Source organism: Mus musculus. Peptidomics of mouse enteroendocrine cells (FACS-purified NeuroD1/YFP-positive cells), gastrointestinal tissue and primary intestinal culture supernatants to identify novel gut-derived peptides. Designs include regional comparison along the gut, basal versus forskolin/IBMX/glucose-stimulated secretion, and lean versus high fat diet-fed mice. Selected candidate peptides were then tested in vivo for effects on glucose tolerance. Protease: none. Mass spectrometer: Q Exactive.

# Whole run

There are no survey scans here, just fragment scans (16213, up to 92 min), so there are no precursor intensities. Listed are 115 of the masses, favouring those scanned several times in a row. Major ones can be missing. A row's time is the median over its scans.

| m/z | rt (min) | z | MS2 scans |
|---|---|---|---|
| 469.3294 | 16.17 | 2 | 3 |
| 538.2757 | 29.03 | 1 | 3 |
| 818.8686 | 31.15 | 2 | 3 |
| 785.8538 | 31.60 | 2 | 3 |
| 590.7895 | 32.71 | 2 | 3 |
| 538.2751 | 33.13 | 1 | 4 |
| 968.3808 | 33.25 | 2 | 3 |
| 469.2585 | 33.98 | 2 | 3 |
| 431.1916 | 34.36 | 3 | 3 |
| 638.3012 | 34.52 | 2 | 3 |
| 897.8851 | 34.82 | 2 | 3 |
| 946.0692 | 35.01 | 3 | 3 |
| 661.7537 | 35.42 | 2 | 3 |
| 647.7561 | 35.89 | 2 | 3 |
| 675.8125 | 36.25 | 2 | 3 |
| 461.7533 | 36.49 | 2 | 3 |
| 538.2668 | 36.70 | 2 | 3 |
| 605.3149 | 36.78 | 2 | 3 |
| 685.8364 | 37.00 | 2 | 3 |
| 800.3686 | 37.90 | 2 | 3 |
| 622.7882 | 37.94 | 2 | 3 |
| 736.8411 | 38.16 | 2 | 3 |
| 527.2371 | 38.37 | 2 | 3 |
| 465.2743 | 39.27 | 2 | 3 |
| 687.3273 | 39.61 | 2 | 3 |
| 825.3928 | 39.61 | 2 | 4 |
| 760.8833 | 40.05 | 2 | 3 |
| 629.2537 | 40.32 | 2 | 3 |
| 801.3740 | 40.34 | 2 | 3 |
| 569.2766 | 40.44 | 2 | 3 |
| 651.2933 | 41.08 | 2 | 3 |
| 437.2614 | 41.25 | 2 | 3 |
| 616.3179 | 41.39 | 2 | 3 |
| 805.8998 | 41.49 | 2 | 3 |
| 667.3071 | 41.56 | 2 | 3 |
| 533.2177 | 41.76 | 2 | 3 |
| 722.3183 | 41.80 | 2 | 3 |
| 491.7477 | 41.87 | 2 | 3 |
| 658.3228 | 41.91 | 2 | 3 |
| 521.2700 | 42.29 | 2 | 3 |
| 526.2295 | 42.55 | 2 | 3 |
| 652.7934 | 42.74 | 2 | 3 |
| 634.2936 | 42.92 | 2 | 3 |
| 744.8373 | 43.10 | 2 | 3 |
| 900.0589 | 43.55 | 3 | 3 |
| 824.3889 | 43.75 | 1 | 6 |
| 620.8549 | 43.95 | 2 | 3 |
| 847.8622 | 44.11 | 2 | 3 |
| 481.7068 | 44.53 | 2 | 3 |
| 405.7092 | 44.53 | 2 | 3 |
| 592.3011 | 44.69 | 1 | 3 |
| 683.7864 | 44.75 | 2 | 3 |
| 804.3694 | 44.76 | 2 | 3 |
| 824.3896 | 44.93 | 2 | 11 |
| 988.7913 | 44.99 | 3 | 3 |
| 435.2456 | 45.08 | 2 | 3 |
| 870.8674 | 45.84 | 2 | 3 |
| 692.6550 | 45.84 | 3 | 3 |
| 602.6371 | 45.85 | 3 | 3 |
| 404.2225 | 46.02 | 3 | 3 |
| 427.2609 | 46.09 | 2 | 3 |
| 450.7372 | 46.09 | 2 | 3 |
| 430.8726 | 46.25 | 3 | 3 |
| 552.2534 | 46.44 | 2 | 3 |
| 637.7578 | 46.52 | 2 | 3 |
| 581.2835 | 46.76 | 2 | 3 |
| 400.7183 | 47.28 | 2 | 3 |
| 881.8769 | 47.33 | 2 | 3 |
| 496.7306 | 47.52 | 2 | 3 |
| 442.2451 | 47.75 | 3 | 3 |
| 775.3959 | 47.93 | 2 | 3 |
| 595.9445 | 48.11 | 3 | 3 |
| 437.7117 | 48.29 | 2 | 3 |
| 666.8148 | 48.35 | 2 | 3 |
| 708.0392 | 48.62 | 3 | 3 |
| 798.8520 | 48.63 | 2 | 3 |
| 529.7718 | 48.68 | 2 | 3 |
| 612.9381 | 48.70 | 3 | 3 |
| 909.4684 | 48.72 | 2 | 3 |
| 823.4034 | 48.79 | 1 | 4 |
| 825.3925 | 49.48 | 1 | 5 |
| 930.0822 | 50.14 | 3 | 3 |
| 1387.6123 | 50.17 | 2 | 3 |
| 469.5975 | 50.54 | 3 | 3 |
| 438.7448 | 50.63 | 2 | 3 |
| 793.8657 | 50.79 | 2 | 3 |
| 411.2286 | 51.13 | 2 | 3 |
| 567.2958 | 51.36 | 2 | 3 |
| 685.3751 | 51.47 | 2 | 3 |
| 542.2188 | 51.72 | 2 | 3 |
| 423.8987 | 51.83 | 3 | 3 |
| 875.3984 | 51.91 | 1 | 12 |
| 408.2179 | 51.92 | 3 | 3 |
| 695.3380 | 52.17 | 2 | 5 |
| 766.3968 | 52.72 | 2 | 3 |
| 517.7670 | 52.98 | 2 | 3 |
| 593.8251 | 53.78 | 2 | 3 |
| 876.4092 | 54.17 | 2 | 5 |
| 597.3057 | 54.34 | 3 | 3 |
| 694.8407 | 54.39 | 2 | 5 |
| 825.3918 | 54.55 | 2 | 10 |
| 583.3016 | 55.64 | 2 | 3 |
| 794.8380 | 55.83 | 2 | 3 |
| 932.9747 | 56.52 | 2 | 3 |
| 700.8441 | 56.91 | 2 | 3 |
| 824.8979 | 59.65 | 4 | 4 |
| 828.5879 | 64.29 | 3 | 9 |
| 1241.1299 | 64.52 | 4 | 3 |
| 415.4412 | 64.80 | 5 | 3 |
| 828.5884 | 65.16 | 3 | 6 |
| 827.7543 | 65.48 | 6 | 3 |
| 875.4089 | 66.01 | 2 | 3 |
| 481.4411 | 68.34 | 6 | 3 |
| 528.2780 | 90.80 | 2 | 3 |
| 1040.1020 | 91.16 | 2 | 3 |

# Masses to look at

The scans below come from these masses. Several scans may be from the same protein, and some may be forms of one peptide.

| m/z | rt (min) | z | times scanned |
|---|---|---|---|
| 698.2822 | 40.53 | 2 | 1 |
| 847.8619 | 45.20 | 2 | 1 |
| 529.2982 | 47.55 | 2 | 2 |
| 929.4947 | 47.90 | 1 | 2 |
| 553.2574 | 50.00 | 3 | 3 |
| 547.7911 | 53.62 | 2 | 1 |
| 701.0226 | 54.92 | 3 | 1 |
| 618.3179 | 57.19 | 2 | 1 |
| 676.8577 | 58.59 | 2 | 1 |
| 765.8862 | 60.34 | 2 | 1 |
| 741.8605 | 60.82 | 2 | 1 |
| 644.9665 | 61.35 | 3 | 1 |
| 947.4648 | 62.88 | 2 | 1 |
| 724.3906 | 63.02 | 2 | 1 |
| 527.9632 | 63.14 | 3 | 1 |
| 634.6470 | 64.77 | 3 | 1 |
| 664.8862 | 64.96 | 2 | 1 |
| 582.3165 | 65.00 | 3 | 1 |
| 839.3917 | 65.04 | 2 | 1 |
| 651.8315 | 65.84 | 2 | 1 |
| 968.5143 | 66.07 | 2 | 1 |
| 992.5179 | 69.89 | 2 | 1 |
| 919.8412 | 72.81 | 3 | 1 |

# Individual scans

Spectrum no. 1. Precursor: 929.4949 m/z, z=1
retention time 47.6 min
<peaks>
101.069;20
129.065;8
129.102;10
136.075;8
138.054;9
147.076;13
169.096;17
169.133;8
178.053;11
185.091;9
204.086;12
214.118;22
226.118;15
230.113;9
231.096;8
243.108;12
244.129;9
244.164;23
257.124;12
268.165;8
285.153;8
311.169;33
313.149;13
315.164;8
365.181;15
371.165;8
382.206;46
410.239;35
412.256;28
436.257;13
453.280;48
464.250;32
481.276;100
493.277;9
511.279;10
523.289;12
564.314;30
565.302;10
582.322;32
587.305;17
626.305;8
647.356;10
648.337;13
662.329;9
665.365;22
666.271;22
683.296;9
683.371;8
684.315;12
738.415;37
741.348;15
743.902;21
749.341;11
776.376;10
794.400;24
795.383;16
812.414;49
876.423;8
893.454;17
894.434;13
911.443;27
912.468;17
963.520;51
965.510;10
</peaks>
Interpreted peaks:
662.33 y6
169.10 b2 +AP
268.17 b3 +V
382.21 b4 +N
481.28 b5 +V
582.32 b6 +T
683.37 b7 +T
812.41 b8 +E
365.18 b4-NH3
464.25 b5-NH3
564.31 b6-H2O
565.30 b6-NH3
665.37 b7-H2O
794.40 b8-H2O
795.38 b8-NH3
453.28 a5
912.47 p-NH3
311.17 int PVN
315.16 int NVT
410.24 int PVNV
Best match: APVNVTTEV, 0.99
Protein: Elongation factor 1-alpha 1 (Eef1a1, P10126)

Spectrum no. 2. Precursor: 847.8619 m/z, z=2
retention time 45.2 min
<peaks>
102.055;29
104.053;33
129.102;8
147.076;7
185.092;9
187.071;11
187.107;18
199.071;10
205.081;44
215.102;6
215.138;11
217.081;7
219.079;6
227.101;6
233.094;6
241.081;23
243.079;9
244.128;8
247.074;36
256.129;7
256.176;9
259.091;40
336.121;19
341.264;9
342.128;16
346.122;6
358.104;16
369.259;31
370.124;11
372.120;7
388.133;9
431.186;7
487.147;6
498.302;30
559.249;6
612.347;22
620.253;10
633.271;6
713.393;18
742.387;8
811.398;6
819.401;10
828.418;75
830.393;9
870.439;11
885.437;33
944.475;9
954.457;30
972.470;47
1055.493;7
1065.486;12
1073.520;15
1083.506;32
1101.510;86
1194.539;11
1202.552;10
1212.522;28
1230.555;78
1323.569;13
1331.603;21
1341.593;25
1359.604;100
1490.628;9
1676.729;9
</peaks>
Interpreted peaks:
205.08 y2 +DA
336.12 y3 +M
256.18 b2 +RV
369.26 b3 +I
498.30 b4 +E
612.35 b5 +N
713.39 b6 +T
828.42 b7 +D
885.44 b8 +G
972.47 b9 +S
1101.51 b10 +E
1230.56 b11 +E
1359.60 b12 +E
1490.63 b13 +M
187.07 y2-H2O
811.40 b7-NH3
954.46 b9-H2O
1083.51 b10-H2O
1341.59 b12-H2O
341.26 a3
944.48 a9
1073.52 a10
1202.55 a11
1331.60 a12
199.07 int TD-H2O
217.08 int TD
219.08 int MD-CO
241.08 int EE-H2O
247.07 int MD
259.09 int EE
346.12 int SEE
370.12 int EEE-H2O
388.13 int EEE
102.06 immonium E
104.05 immonium M
Best match: RVIENTDGSEEEMDA, 0.99
Protein: Myosin-11 (Myh11, O08638)

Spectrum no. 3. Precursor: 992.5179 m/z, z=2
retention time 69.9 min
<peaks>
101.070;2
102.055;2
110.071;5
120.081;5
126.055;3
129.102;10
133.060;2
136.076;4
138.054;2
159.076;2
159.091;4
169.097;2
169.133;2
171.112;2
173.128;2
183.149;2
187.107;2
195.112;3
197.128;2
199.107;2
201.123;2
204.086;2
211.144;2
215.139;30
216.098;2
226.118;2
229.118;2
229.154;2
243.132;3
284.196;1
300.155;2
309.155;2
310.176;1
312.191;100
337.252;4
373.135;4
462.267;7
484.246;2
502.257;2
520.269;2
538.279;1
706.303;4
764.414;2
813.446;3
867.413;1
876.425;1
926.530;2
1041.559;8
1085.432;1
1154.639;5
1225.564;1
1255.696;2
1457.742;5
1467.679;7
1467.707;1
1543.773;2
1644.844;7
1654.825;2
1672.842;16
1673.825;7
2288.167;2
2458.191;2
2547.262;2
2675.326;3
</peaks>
Interpreted peaks:
215.14 y2 +PV
312.19 y3 +P
187.11 b2 +VS
813.45 b7
926.53 b8 +L
1041.56 b9 +D
1154.64 b10 +L
1255.70 b11 +T
1457.74 b13 +SD
1672.84 b15 +SQ
197.13 y2-H2O
169.10 b2-H2O
1654.83 b15-H2O
1644.84 a15
173.13 int SL-CO
195.11 int PP
201.12 int SL
216.10 int SQ
226.12 int QP
229.12 int LD
243.13 int LE
101.07 immonium Q
102.06 immonium E
Best match: VSLERLDLDLTSDSQPPV, 0.99
Protein: Transcription intermediary factor 1-beta (Trim28, Q62318)

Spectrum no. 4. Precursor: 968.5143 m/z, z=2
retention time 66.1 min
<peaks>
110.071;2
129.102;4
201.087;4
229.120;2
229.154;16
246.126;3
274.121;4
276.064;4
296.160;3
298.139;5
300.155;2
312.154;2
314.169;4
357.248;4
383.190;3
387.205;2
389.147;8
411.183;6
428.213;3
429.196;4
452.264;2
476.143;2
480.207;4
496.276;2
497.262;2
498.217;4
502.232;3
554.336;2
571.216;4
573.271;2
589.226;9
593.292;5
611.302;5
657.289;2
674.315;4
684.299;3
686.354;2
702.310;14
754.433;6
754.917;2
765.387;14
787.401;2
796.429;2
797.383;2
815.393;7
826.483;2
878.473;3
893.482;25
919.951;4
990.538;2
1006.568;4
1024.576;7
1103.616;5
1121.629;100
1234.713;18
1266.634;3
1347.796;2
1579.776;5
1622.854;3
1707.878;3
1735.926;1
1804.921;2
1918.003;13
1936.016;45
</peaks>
Interpreted peaks:
229.15 y2 +PL
357.25 y3 +K
826.48 y7
1024.58 y9 +PT
1121.63 y10 +P
1234.71 y11 +L
1347.80 y12 +I
1622.85 y14 +DC[Carbamidomethyl]
1735.93 y15 +L
201.09 b2 +EA
314.17 b3 +L
429.20 b4 +D
589.23 b5 +C[Carbamidomethyl]
702.31 b6 +I
815.39 b7 +L
1579.78 b14
1707.88 b15 +K
1804.92 b16 +P
1006.57 y9-H2O
1103.62 y10-H2O
296.16 b3-H2O
411.18 b4-H2O
571.22 b5-H2O
684.30 b6-H2O
797.38 b7-H2O
674.32 a6
787.40 a7
1936.02 p
246.13 int C[Carbamidomethyl]I-CO
274.12 int C[Carbamidomethyl]I
276.06 int DC[Carbamidomethyl]
300.16 int ALD
387.21 int C[Carbamidomethyl]IL
389.15 int LDC[Carbamidomethyl]
452.26 int PPTR
502.23 int LDC[Carbamidomethyl]I
Best match: EALDC[Carbamidomethyl]ILPPTRPTDKPL, 0.99
Protein: Elongation factor 1-alpha 1 (Eef1a1, P10126)

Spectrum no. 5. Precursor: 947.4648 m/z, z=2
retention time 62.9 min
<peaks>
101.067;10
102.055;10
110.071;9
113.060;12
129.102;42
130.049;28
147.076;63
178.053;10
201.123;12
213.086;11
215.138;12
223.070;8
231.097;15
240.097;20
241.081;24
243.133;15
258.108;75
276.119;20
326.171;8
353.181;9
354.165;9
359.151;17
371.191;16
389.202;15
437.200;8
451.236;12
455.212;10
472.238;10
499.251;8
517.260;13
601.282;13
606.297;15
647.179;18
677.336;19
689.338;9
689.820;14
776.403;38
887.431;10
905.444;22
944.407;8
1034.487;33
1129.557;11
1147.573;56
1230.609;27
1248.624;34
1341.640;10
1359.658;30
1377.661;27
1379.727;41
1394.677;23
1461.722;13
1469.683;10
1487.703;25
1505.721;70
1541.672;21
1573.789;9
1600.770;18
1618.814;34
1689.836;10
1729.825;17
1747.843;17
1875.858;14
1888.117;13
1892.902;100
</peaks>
Interpreted peaks:
147.08 y1 +Q
276.12 y2 +E
389.20 y3 +L
517.26 y4 +Q
606.30 b5
677.34 b6 +A
776.40 b7 +V
905.44 b8 +E
1034.49 b9 +E
1147.57 b10 +L
1248.62 b11 +T
1377.66 b12 +E
689.34 b12 2+
1505.72 b13 +Q
1618.81 b14 +L
1747.84 b15 +E
130.05 y1-NH3
258.11 y2-H2O
371.19 y3-H2O
499.25 y4-H2O
887.43 b8-H2O
1129.56 b10-H2O
1230.61 b11-H2O
1359.66 b12-H2O
1487.70 b13-H2O
1729.83 b15-H2O
213.09 int TE-H2O
215.14 int LT
231.10 int TE
243.13 int EL
472.24 int LTEQ
102.06 immonium E
110.07 immonium H
Best match: [Gln->pyro-Glu]-QKHTQAVEELTEQLEQ, 0.99
Protein: Myosin-11 (Myh11, O08638)

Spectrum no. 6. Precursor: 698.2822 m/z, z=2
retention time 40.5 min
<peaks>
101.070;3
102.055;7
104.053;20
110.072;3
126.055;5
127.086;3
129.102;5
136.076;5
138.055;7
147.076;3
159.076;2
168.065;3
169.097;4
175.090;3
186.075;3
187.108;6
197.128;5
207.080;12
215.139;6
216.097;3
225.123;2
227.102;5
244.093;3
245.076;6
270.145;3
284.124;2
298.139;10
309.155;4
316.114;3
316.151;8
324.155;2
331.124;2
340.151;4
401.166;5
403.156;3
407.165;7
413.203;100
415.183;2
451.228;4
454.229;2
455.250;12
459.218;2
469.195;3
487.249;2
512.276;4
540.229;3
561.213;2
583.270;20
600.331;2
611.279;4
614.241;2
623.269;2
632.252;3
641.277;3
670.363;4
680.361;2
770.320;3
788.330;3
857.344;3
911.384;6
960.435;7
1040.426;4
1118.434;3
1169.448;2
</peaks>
Interpreted peaks:
207.08 y2 +MG
407.17 y4 +EA
788.33 b7
1118.43 b10 +SNE
225.12 b2-H2O
340.15 b3-H2O
469.20 b4-H2O
540.23 b5-H2O
641.28 b6-H2O
770.32 b7-H2O
857.34 b8-H2O
102.06 a1
215.14 a2
104.05 immonium M
Best match: ELDEATESNEAMG, 0.90
Protein: Myosin-11 (Myh11, O08638)

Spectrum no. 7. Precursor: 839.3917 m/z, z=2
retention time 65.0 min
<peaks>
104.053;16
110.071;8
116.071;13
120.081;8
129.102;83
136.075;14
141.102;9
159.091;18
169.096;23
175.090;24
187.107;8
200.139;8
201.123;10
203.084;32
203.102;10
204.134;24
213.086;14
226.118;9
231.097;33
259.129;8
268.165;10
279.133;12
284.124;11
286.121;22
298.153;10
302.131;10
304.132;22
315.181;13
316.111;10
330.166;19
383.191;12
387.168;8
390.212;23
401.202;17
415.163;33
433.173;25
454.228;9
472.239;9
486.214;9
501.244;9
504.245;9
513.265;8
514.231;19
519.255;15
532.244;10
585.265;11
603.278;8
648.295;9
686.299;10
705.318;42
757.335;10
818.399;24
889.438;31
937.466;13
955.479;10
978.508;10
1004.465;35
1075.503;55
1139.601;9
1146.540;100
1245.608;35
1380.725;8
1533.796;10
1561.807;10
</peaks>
Interpreted peaks:
204.13 y2 +KG
390.21 y3 +W
519.26 y4 +E
648.30 y5 +E
705.32 y6 +G
818.40 y7 +L
889.44 y8 +A
1004.47 y9 +D
1075.50 y10 +A
1146.54 y11 +A
1245.61 y12 +V
203.08 b2 +MA
304.13 b3 +T
433.17 b4 +E
532.24 b5 +V
603.28 b6 +A
187.11 y2-NH3
501.24 y4-H2O
286.12 b3-H2O
415.16 b4-H2O
514.23 b5-H2O
585.27 b6-H2O
175.09 a2
504.25 a5
203.10 int TE-CO
213.09 int TE-H2O
231.10 int TE
315.18 int WK
316.11 int GEE
330.17 int TEV
401.20 int ATEV
104.05 immonium M
159.09 immonium W
Best match: MATEVAADALGEEWKG, 0.99
Protein: Small ribosomal subunit protein eS6 (Rps6, P62754)

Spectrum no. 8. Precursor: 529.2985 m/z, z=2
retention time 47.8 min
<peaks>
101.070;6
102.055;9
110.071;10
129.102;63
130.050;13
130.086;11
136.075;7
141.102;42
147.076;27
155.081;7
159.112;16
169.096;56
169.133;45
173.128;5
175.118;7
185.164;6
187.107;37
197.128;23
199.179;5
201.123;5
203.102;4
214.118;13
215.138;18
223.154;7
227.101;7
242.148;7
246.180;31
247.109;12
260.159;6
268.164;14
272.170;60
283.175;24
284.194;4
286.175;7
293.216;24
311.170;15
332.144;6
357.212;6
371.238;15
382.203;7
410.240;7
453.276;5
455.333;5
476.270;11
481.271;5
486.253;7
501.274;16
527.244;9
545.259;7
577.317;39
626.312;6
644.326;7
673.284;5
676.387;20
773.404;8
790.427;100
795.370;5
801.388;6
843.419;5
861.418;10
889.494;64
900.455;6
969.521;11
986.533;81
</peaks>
Relative to scan 1, this peptide measures about 128.09 Da heavier. The peaks in common include scan 1's b2, b3, b4 and b5. Shifted by that mass: that scan's y6 to 790.43 (y7 here).
Interpreted peaks:
246.18 y2 +VK
476.27 y4 +TE
577.32 y5 +T
676.39 y6 +V
790.43 y7 +N
889.49 y8 +V
169.10 b2 +AP
268.16 b3 +V
382.20 b4 +N
481.27 b5 +V
129.10 y1-H2O
130.09 y1-NH3
357.21 y3-H2O
773.40 y7-NH3
969.52 y9-NH3
141.10 a2
453.28 a5
169.13 int PV-CO
173.13 int VT-CO
197.13 int PV
201.12 int VT
203.10 int TT
214.12 int VN
311.17 int PVN
332.14 int TTE
410.24 int PVNV
102.06 immonium E
Best match: APVNVTTEVK, 0.99
Protein: Elongation factor 1-alpha 1 (Eef1a1, P10126)

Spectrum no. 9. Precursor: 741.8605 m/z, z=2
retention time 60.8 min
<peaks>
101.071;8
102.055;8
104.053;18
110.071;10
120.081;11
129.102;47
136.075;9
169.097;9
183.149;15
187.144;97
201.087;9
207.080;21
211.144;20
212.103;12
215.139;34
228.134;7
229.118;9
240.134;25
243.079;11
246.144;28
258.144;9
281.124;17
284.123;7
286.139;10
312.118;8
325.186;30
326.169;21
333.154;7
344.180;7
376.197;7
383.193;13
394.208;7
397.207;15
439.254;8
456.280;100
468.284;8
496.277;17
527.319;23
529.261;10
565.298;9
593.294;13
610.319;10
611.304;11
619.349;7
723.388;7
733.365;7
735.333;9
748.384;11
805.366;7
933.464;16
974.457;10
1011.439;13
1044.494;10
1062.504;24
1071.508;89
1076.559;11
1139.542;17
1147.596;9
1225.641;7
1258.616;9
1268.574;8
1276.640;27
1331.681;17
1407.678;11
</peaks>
Interpreted peaks:
207.08 y2 +MG
735.33 y7
1011.44 y9 +FE
1139.54 y10 +K
1268.57 y11 +E
215.14 b2 +TI
344.18 b3 +E
619.35 b5 +KF
748.38 b6 +E
1076.56 b9 +KEA
1147.60 b10 +A
1276.64 b11 +E
1407.68 b12 +M
326.17 b3-H2O
565.30 b10-H2O 2+
1258.62 b11-H2O
187.14 a2
102.06 immonium E
104.05 immonium M
120.08 immonium F
Best match: TIEKFEKEAAEMG, 0.99
Protein: Elongation factor 1-alpha 1 (Eef1a1, P10126) (or a close relative)

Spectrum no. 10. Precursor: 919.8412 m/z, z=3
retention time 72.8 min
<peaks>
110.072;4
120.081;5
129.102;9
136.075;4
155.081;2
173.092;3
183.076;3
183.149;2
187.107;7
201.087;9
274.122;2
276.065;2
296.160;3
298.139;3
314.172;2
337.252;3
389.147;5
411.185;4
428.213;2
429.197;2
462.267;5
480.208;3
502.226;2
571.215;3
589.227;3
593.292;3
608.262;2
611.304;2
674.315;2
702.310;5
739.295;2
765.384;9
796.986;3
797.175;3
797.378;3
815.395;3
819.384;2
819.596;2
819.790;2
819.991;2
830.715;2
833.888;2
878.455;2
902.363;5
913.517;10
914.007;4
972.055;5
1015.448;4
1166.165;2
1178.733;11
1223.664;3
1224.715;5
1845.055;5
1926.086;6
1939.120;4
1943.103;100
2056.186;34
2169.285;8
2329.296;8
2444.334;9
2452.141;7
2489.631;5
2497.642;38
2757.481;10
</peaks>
Relative to scan 4, this peptide measures about 821.49 Da heavier. Shared peaks include that scan's b2, b3, b4, b5, b6 and b7. Shifted by that mass: that scan's y3 to 1178.73 (y10 here), y10 to 1943.10 (y17 here), y11 to 2056.19 (y18 here), y12 to 2169.29 (y19 here), y14 to 2444.33 (y21 here).
Interpreted peaks:
1178.73 y10
1943.10 y17
972.06 y17 2+
2056.19 y18 +L
2169.29 y19 +I
2329.30 y20 +C[Carbamidomethyl]
2444.33 y21 +D
201.09 b2 +EA
314.17 b3 +L
429.20 b4 +D
589.23 b5 +C[Carbamidomethyl]
702.31 b6 +I
815.40 b7 +L
1926.09 y17-NH3
183.08 b2-H2O
296.16 b3-H2O
411.19 b4-H2O
571.22 b5-H2O
797.38 b7-H2O
173.09 a2
674.32 a6
2757.48 p
274.12 int C[Carbamidomethyl]I
276.07 int DC[Carbamidomethyl]
389.15 int LDC[Carbamidomethyl]
Best match: EALDC[Carbamidomethyl]ILPPTRPTDKPLRLPLQDV, 0.90
Protein: Elongation factor 1-alpha 1 (Eef1a1, P10126)

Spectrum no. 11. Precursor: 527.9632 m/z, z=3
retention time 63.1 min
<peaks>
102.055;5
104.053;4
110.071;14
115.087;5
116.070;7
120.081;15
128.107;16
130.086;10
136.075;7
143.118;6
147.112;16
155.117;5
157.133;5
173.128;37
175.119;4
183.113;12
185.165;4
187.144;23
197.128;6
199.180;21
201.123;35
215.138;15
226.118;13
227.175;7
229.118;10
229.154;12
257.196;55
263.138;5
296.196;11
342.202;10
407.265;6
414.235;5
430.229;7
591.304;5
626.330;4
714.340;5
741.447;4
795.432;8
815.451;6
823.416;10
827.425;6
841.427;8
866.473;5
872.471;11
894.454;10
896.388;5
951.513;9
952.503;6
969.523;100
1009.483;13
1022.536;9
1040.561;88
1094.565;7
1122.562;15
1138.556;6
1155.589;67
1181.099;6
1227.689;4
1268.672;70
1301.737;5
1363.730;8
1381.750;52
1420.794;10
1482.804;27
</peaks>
Interpreted peaks:
147.11 y1 +K
407.27 y3 +FI
815.45 y6 +HRD
872.47 y7 +G
969.52 y8 +P
1040.56 y9 +A
1155.59 y10 +D
1268.67 y11 +I
1381.75 y12 +I
1482.80 y13 +T
201.12 b2 +VT
130.09 y1-NH3
951.51 y8-H2O
952.50 y8-NH3
1138.56 y10-NH3
626.33 y11-NH3 2+
183.11 b2-H2O
296.20 b3-H2O
173.13 a2
187.14 int TI-CO
197.13 int TI-H2O
199.18 int II-CO
215.14 int TI
226.12 int APG
227.18 int II
229.12 int ID
342.20 int IID
110.07 immonium H
120.08 immonium F
Best match: VTIIDAPGHRDFIK, 0.99
Protein: Elongation factor 1-alpha 1 (Eef1a1, P10126)

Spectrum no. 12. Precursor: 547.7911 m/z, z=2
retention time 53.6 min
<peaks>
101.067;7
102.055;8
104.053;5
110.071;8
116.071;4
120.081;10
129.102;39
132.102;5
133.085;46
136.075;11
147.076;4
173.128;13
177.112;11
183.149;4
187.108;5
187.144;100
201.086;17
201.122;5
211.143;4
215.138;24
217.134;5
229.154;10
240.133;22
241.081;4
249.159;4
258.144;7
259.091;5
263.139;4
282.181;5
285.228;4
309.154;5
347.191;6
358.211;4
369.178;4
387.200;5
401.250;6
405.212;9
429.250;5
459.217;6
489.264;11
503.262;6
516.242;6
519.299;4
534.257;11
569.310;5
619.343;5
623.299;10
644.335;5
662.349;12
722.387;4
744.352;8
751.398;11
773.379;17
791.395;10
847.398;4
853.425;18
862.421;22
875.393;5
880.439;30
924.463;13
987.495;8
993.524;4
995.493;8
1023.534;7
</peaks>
Compared with scan 9, the neutral mass is about 388.14 Da lighter. Recurring here: scan 9's b2 and b5. Moved by the same mass: scan 9's y7 to 347.19 (y3 here), y9 to 623.30 (y5 here), y10 to 751.40 (y6 here), y11 to 880.44 (y7 here).
Interpreted peaks:
347.19 y3 +KEA
623.30 y5 +FE
751.40 y6 +K
880.44 y7 +E
993.52 y8 +I
215.14 b2 +TI
619.34 b5 +EKF
503.26 b8 2+ +EKE
201.09 y2-H2O
862.42 y7-H2O
187.14 a2
387.20 int EKF-H2O
405.21 int EKF
534.26 int EKFE
102.06 immonium E
120.08 immonium F
Best match: TIEKFEKEA, 0.99
Protein: Elongation factor 1-alpha 1 (Eef1a1, P10126) (or a close relative)

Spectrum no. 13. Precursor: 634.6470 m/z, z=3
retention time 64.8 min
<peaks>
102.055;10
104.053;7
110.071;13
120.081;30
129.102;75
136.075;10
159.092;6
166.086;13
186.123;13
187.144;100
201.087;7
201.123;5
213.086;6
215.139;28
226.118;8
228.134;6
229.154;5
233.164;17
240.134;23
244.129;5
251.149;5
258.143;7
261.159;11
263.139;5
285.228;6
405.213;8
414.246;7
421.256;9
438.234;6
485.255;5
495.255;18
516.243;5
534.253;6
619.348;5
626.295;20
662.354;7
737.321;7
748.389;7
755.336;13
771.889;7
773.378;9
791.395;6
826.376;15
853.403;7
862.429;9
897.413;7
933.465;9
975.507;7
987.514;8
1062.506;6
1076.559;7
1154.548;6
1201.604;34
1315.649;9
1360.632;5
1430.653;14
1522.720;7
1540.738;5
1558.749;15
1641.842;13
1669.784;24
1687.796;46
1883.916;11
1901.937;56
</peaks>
Against scan 9, the neutral mass is about 419.21 Da heavier. Recurring here: scan 9's b2, b5, b6 and b9. Shifted by that mass: scan 9's y2 to 626.30 (y6 here), y7 to 1154.55 (y11 here), y9 to 1430.65 (y13 here), y10 to 1558.75 (y14 here), y11 to 1687.80 (y15 here).
Interpreted peaks:
166.09 y1 +F
438.23 y4 +KGS
495.26 y5 +G
626.30 y6 +M
755.34 y7 +E
826.38 y8 +A
897.41 y9 +A
1154.55 y11 +KE
1430.65 y13 +FE
1558.75 y14 +K
1687.80 y15 +E
215.14 b2 +TI
619.35 b5 +EKF
748.39 b6 +E
1076.56 b9 +KEA
737.32 y7-H2O
1540.74 y14-H2O
1669.78 y15-H2O
987.51 b8-H2O
187.14 a2
1901.94 p
186.12 int GK
201.09 int EA
240.13 int EK-H2O
258.14 int EK
405.21 int EKF
534.25 int EKFE
102.06 immonium E
104.05 immonium M
120.08 immonium F
Best match: TIEKFEKEAAEMGKGSF, 0.99
Protein: Elongation factor 1-alpha 1 (Eef1a1, P10126) (or a close relative)

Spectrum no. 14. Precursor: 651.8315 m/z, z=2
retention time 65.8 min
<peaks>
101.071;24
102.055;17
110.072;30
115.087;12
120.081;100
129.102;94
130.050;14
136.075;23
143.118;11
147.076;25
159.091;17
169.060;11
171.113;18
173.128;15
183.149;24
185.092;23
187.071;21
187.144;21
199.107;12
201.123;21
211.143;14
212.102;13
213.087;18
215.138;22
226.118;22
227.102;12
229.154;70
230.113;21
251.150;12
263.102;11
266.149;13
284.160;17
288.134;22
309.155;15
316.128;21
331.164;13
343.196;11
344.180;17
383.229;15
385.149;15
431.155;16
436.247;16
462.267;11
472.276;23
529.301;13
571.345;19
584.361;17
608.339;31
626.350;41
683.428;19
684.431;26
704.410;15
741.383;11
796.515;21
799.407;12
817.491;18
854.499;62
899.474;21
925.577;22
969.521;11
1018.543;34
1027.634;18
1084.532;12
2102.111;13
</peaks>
Interpreted peaks:
229.15 y2 +PL
344.18 y3 +D
472.28 y4 +K
571.35 y5 +V
854.50 y8 +PSV
969.52 y9 +D
187.07 b2 +EG
211.14 y2-H2O
169.06 b2-H2O
316.13 b3-H2O
431.16 b4-H2O
102.06 a1
266.15 int PSV-H2O
284.16 int PSV
343.20 int VKD
383.23 int PSVV
626.35 int PSVVKD
120.08 immonium F
Best match: EGFDPSVVKDPL, 0.99
Protein: Long-chain fatty acid transport protein 4 (Slc27a4, Q91VE0)

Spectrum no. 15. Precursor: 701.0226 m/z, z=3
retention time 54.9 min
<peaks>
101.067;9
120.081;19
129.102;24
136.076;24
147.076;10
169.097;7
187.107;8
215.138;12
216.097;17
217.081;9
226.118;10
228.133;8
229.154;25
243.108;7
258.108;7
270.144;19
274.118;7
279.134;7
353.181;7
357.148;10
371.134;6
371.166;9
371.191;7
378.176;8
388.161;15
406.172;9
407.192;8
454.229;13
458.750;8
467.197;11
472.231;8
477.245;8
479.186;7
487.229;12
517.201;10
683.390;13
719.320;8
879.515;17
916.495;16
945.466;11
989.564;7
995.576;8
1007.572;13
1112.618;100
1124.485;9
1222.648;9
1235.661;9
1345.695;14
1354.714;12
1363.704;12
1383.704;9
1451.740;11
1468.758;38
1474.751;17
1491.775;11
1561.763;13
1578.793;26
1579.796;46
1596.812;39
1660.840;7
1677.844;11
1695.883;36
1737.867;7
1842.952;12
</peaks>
Interpreted peaks:
916.50 y10
458.75 y10 2+
1112.62 y12 +PV
1354.71 y14 +NQ
1468.76 y15 +N
1596.81 y16 +Q
1695.88 y17 +V
1842.95 y18 +F
406.17 b5
216.10 y2-H2O
217.08 y2-NH3
1451.74 y15-NH3
1578.79 y16-H2O
1579.80 y16-NH3
388.16 b5-H2O
487.23 b6-H2O
378.18 a5
226.12 int QP
228.13 int VQ
243.11 int QN
357.15 int QNN
120.08 immonium F
Best match: GGGSFVQNNQPVGLRGGGGKQS, 0.90
Protein: Kinesin-1 heavy chain (Kif5b, Q61768)

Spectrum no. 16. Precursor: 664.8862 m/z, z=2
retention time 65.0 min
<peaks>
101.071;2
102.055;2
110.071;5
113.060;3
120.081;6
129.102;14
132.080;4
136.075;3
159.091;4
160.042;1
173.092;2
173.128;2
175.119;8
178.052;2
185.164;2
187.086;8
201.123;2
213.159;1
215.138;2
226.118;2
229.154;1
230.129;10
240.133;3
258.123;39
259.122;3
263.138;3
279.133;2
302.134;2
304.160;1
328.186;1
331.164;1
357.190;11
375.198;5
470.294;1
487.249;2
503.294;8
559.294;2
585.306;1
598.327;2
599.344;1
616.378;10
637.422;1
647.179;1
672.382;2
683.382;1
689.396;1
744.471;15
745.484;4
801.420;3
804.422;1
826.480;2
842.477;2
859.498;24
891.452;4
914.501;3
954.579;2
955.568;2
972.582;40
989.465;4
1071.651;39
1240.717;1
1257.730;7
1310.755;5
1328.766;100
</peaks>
Interpreted peaks:
175.12 y1 +R
304.16 y2 +E
375.20 y3 +A
503.29 y4 +K
616.38 y5 +L
744.47 y6 +K
859.50 y7 +D
972.58 y8 +L
1071.65 y9 +V
1257.73 y10 +W
258.12 b2 +AW
357.19 b3 +V
585.31 b5 +LD
826.48 b7 +KL
954.58 b8 +K
842.48 y7-NH3
230.13 a2
1328.77 p
185.16 int VL-CO
213.16 int VL
328.19 int VLD
470.29 int LDKL
102.06 immonium E
159.09 immonium W
Best match: AWVLDKLKAER, 0.99
Protein: Elongation factor 1-alpha 1 (Eef1a1, P10126) (or a close relative)

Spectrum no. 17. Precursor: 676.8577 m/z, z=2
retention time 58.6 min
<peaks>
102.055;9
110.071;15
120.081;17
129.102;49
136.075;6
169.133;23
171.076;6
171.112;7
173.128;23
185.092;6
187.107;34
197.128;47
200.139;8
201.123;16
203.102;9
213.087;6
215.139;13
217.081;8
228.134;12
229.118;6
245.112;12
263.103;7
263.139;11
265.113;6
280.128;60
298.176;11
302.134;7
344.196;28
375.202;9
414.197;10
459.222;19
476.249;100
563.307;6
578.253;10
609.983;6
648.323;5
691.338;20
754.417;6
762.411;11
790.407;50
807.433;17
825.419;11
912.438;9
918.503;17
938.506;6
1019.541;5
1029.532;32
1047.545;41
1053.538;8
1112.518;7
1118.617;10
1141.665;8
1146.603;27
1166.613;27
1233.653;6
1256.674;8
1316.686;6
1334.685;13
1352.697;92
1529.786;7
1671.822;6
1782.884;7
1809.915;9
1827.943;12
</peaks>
Interpreted peaks:
563.31 y5
578.25 b4
691.34 b5 +I
790.41 b6 +V
918.50 b7 +K
1047.55 b8 +E
1146.60 b9 +V
1233.65 b10 +S
102.06 y1-H2O
1029.53 b8-H2O
762.41 a6
1118.62 a9
1352.70 p
136.08 immonium Y
Best match: RYEEIVKEVST, 0.98
Protein: Elongation factor 1-alpha 1 (Eef1a1, P10126)

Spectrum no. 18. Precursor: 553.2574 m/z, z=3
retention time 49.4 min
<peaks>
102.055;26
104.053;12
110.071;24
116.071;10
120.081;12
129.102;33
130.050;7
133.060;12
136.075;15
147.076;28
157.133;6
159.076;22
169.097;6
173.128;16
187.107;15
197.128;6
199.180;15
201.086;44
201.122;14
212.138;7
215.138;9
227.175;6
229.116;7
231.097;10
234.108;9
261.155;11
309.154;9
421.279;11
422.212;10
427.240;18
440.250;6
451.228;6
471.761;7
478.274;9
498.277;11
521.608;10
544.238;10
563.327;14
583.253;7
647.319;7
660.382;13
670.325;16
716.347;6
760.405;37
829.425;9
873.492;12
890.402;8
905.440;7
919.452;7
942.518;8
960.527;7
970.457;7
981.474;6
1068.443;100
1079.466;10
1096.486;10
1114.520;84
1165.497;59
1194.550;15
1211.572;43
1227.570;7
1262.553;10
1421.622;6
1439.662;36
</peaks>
Interpreted peaks:
544.24 y5
427.24 b4
498.28 b5 +A
670.33 b7 +GD
1114.52 b11
1211.57 b12 +P
1439.66 b14 +PM
201.09 y2-H2O
981.47 b10-H2O
1194.55 b12-NH3
102.06 immonium E
104.05 immonium M
Best match: RGNVAGDSKNDPPMEA, 0.90
Protein: Elongation factor 1-alpha 1 (Eef1a1, P10126)

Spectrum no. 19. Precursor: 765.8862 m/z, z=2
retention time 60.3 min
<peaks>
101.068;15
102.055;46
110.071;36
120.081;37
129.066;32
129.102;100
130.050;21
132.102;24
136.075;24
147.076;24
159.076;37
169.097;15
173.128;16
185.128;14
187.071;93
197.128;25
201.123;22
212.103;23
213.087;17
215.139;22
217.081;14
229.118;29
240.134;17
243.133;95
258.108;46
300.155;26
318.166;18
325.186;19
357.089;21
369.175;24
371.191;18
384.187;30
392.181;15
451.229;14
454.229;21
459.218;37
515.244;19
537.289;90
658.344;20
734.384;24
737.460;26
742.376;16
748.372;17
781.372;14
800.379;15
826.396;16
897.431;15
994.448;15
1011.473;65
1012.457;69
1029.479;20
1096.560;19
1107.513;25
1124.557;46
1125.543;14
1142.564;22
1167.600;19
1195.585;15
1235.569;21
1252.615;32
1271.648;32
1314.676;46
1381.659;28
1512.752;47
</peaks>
Interpreted peaks:
132.10 y1 +L
318.17 y3 +GE
1029.48 b9
515.24 b9 2+
1142.56 b10 +L
243.13 y2-H2O
300.16 y3-H2O
371.19 y4-H2O
212.10 b2-H2O
213.09 b2-NH3
325.19 b3-H2O
454.23 b4-H2O
826.40 b7-NH3
897.43 b8-NH3
1011.47 b9-H2O
1012.46 b9-NH3
1124.56 b10-H2O
1125.54 b10-NH3
1195.59 b11-H2O
1252.62 b12-H2O
1381.66 b13-H2O
258.11 int AGE
102.06 immonium E
Best match: QTLEKENADLAGEL, 0.90
Protein: Myosin-11 (Myh11, O08638)

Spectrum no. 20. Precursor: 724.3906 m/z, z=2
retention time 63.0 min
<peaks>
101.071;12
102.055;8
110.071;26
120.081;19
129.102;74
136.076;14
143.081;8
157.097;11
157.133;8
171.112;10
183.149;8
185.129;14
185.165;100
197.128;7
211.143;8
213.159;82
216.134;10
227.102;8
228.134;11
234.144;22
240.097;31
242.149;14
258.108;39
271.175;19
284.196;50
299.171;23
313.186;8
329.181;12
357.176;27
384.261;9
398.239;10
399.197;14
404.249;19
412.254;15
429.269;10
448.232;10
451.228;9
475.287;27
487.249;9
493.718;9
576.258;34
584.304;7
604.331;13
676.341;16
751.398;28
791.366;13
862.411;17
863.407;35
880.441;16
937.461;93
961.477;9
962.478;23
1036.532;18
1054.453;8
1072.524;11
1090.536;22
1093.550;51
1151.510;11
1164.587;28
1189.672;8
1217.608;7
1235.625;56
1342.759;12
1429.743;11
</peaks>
Interpreted peaks:
234.14 y2 +SK
404.25 y4 +GI
475.29 y5 +A
604.33 y6 +E
751.40 y7 +F
880.44 y8 +E
937.46 y9 +G
1036.53 y10 +V
1093.55 y11 +G
1164.59 y12 +A
1235.63 y13 +A
213.16 b2 +IV
284.20 b3 +A
412.25 b5 +AG
129.10 y1-H2O
216.13 y2-H2O
863.41 y8-NH3
1217.61 y13-H2O
185.17 a2
384.26 a5
143.08 int AA
157.10 int GV
171.11 int VA
228.13 int AGV
240.10 int EAG-H2O
242.15 int VAA
258.11 int EAG
299.17 int VAAG
329.18 int AGIS
102.06 immonium E
120.08 immonium F
Best match: IVAAGVGEFEAGISK, 0.99
Protein: Elongation factor 1-alpha 1 (Eef1a1, P10126) (or a close relative)

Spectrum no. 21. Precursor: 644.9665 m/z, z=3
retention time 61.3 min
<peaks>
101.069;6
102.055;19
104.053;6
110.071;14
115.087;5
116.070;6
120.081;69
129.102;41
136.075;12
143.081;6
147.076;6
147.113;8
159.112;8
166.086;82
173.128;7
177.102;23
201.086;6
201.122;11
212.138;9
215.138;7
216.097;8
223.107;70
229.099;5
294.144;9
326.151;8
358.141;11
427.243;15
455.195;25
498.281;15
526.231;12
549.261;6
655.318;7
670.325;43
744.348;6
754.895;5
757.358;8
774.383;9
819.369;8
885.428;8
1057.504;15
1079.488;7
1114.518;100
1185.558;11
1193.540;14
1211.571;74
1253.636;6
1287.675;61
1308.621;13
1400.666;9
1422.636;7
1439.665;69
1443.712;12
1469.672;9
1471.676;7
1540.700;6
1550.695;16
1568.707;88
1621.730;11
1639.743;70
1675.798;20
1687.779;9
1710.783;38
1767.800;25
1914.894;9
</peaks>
Relative to scan 18, the neutral mass is about 275.13 Da heavier. Recurring here: scan 18's b4, b5, b7, b11, b12 and b14. Moved by the same mass: that scan's y5 to 819.37 (y8 here).
Interpreted peaks:
166.09 y1 +F
223.11 y2 +G
294.14 y3 +A
819.37 y8
427.24 b4
498.28 b5 +A
670.33 b7 +GD
757.36 b8 +S
1114.52 b11 +KND
1211.57 b12 +P
1308.62 b13 +P
1439.67 b14 +M
1568.71 b15 +E
1639.74 b16 +A
1710.78 b17 +A
1767.80 b18 +G
1422.64 b14-NH3
1550.70 b15-H2O
1621.73 b16-H2O
115.09 int AA-CO
143.08 int AA
201.09 int EA
229.10 int PM
326.15 int PPM
358.14 int PME
455.20 int PPME
526.23 int PPMEA
102.06 immonium E
104.05 immonium M
120.08 immonium F
Best match: RGNVAGDSKNDPPMEAAGF, 0.99
Protein: Elongation factor 1-alpha 1 (Eef1a1, P10126)

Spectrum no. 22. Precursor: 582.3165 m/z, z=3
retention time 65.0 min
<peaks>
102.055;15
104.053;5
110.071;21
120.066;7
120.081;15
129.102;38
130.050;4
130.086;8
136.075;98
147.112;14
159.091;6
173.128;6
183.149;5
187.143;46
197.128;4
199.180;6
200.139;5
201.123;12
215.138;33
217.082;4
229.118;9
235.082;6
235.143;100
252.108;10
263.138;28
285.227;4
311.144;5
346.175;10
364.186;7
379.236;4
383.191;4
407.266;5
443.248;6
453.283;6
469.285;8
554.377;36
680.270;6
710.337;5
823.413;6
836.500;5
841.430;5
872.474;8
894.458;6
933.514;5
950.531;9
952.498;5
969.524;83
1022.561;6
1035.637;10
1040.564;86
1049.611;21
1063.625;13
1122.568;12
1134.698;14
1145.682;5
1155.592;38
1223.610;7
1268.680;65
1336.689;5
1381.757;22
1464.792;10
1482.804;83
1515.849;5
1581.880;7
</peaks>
Relative to scan 11, this peptide measures about 163.06 Da heavier. Shared peaks include that scan's y3, y7, y8, y9, y10, y11, y12 and y13. Shifted by that mass: scan 11's b2 to 364.19 (b3 here).
Interpreted peaks:
147.11 y1 +K
407.27 y3 +FI
872.47 y7
969.52 y8 +P
1040.56 y9 +A
1155.59 y10 +D
1268.68 y11 +I
1381.76 y12 +I
1482.80 y13 +T
1581.88 y14 +V
263.14 b2 +YV
364.19 b3 +T
129.10 y1-H2O
130.09 y1-NH3
952.50 y8-NH3
1022.56 y9-H2O
1464.79 y13-H2O
346.18 b3-H2O
235.14 a2
173.13 int VT-CO
187.14 int TI-CO
197.13 int TI-H2O
201.12 int VT
215.14 int TI
229.12 int ID
443.25 int TIID
710.34 int PGHRDF
110.07 immonium H
120.08 immonium F
136.08 immonium Y
Best match: YVTIIDAPGHRDFIK, 0.99
Protein: Elongation factor 1-alpha 1 (Eef1a1, P10126)

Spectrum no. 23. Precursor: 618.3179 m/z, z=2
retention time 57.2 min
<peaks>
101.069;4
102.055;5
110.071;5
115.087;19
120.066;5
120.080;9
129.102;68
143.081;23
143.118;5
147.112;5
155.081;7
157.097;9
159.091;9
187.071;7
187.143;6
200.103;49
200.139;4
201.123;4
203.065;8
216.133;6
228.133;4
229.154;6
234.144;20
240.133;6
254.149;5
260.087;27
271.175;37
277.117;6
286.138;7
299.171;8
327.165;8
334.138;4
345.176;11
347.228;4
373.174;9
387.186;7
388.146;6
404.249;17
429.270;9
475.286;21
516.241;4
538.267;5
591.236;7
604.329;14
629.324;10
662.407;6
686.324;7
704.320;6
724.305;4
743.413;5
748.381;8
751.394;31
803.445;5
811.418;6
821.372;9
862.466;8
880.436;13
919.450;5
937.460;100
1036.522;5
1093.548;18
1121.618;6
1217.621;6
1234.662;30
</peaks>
Against scan 20, the neutral mass is about 212.15 Da lighter. Recurring here: that scan's y4, y5, y6, y7, y8, y9, y10 and y11. Shifted by that mass: that scan's b5 to 200.10 (b3 here).
Interpreted peaks:
147.11 y1 +K
234.14 y2 +S
347.23 y3 +I
404.25 y4 +G
475.29 y5 +A
604.33 y6 +E
751.39 y7 +F
880.44 y8 +E
937.46 y9 +G
1036.52 y10 +V
1093.55 y11 +G
143.08 b2 +AA
200.10 b3 +G
299.17 b4 +V
129.10 y1-H2O
216.13 y2-H2O
919.45 y9-H2O
115.09 a2
271.18 a4
157.10 int GV
187.07 int GE
201.12 int IS
228.13 int AGV
277.12 int EF
286.14 int VGE
334.14 int GEF
102.06 immonium E
120.08 immonium F
Best match: AAGVGEFEAGISK, 0.99
Protein: Elongation factor 1-alpha 1 (Eef1a1, P10126) (or a close relative)

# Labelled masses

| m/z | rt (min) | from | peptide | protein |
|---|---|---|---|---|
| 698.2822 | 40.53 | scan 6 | ELDEATESNEAMG | Myh11 |
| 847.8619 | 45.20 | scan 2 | RVIENTDGSEEEMDA | Myh11 |
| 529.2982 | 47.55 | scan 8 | APVNVTTEVK | Eef1a1 |
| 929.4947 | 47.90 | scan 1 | APVNVTTEV | Eef1a1 |
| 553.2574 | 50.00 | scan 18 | RGNVAGDSKNDPPMEA | Eef1a1 |
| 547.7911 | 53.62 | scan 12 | TIEKFEKEA | Eef1a1 (or a close relative) |
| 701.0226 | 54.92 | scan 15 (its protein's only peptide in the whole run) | GGGSFVQNNQPVGLRGGGGKQS | Kif5b (rests on one peptide) |
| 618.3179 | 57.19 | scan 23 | AAGVGEFEAGISK | Eef1a1 (or a close relative) |
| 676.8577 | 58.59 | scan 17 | RYEEIVKEVST | Eef1a1 |
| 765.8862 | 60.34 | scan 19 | QTLEKENADLAGEL | Myh11 |
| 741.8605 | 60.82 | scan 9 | TIEKFEKEAAEMG | Eef1a1 (or a close relative) |
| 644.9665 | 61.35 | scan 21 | RGNVAGDSKNDPPMEAAGF | Eef1a1 |
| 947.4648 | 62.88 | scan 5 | [Gln->pyro-Glu]-QKHTQAVEELTEQLEQ | Myh11 |
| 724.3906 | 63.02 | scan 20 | IVAAGVGEFEAGISK | Eef1a1 (or a close relative) |
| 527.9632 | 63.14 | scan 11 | VTIIDAPGHRDFIK | Eef1a1 |
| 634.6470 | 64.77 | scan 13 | TIEKFEKEAAEMGKGSF | Eef1a1 (or a close relative) |
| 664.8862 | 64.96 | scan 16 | AWVLDKLKAER | Eef1a1 (or a close relative) |
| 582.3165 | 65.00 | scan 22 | YVTIIDAPGHRDFIK | Eef1a1 |
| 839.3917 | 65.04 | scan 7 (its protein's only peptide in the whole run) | MATEVAADALGEEWKG | Rps6 (rests on one peptide) |
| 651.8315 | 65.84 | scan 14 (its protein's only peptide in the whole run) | EGFDPSVVKDPL | Slc27a4 (rests on one peptide) |
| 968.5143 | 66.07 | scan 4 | EALDC[Carbamidomethyl]ILPPTRPTDKPL | Eef1a1 |
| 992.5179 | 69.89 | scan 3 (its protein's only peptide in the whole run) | VSLERLDLDLTSDSQPPV | Trim28 (rests on one peptide) |
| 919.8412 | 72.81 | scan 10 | EALDC[Carbamidomethyl]ILPPTRPTDKPLRLPLQDV | Eef1a1 |

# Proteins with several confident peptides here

- Scans 1, 4, 8, 9, 10, 11, 12, 13, 16, 17, 18, 20, 21, 22 and 23: 15 peptides of Elongation factor 1-alpha 1 (Eef1a1, P10126). These scans cover residues 38-54, 57-67, 86-100, 115-129, 166-176, 230-253, 281-290 and 322-340 of its 462 residues. 6 of the peptides could also come from a close relative.
- Scans 2, 5, 6 and 19: 4 peptides of Myosin-11 (Myh11, O08638). These scans cover residues 1199-1214, 1227-1240, 1906-1918 and 1946-1960 of its 1972 residues.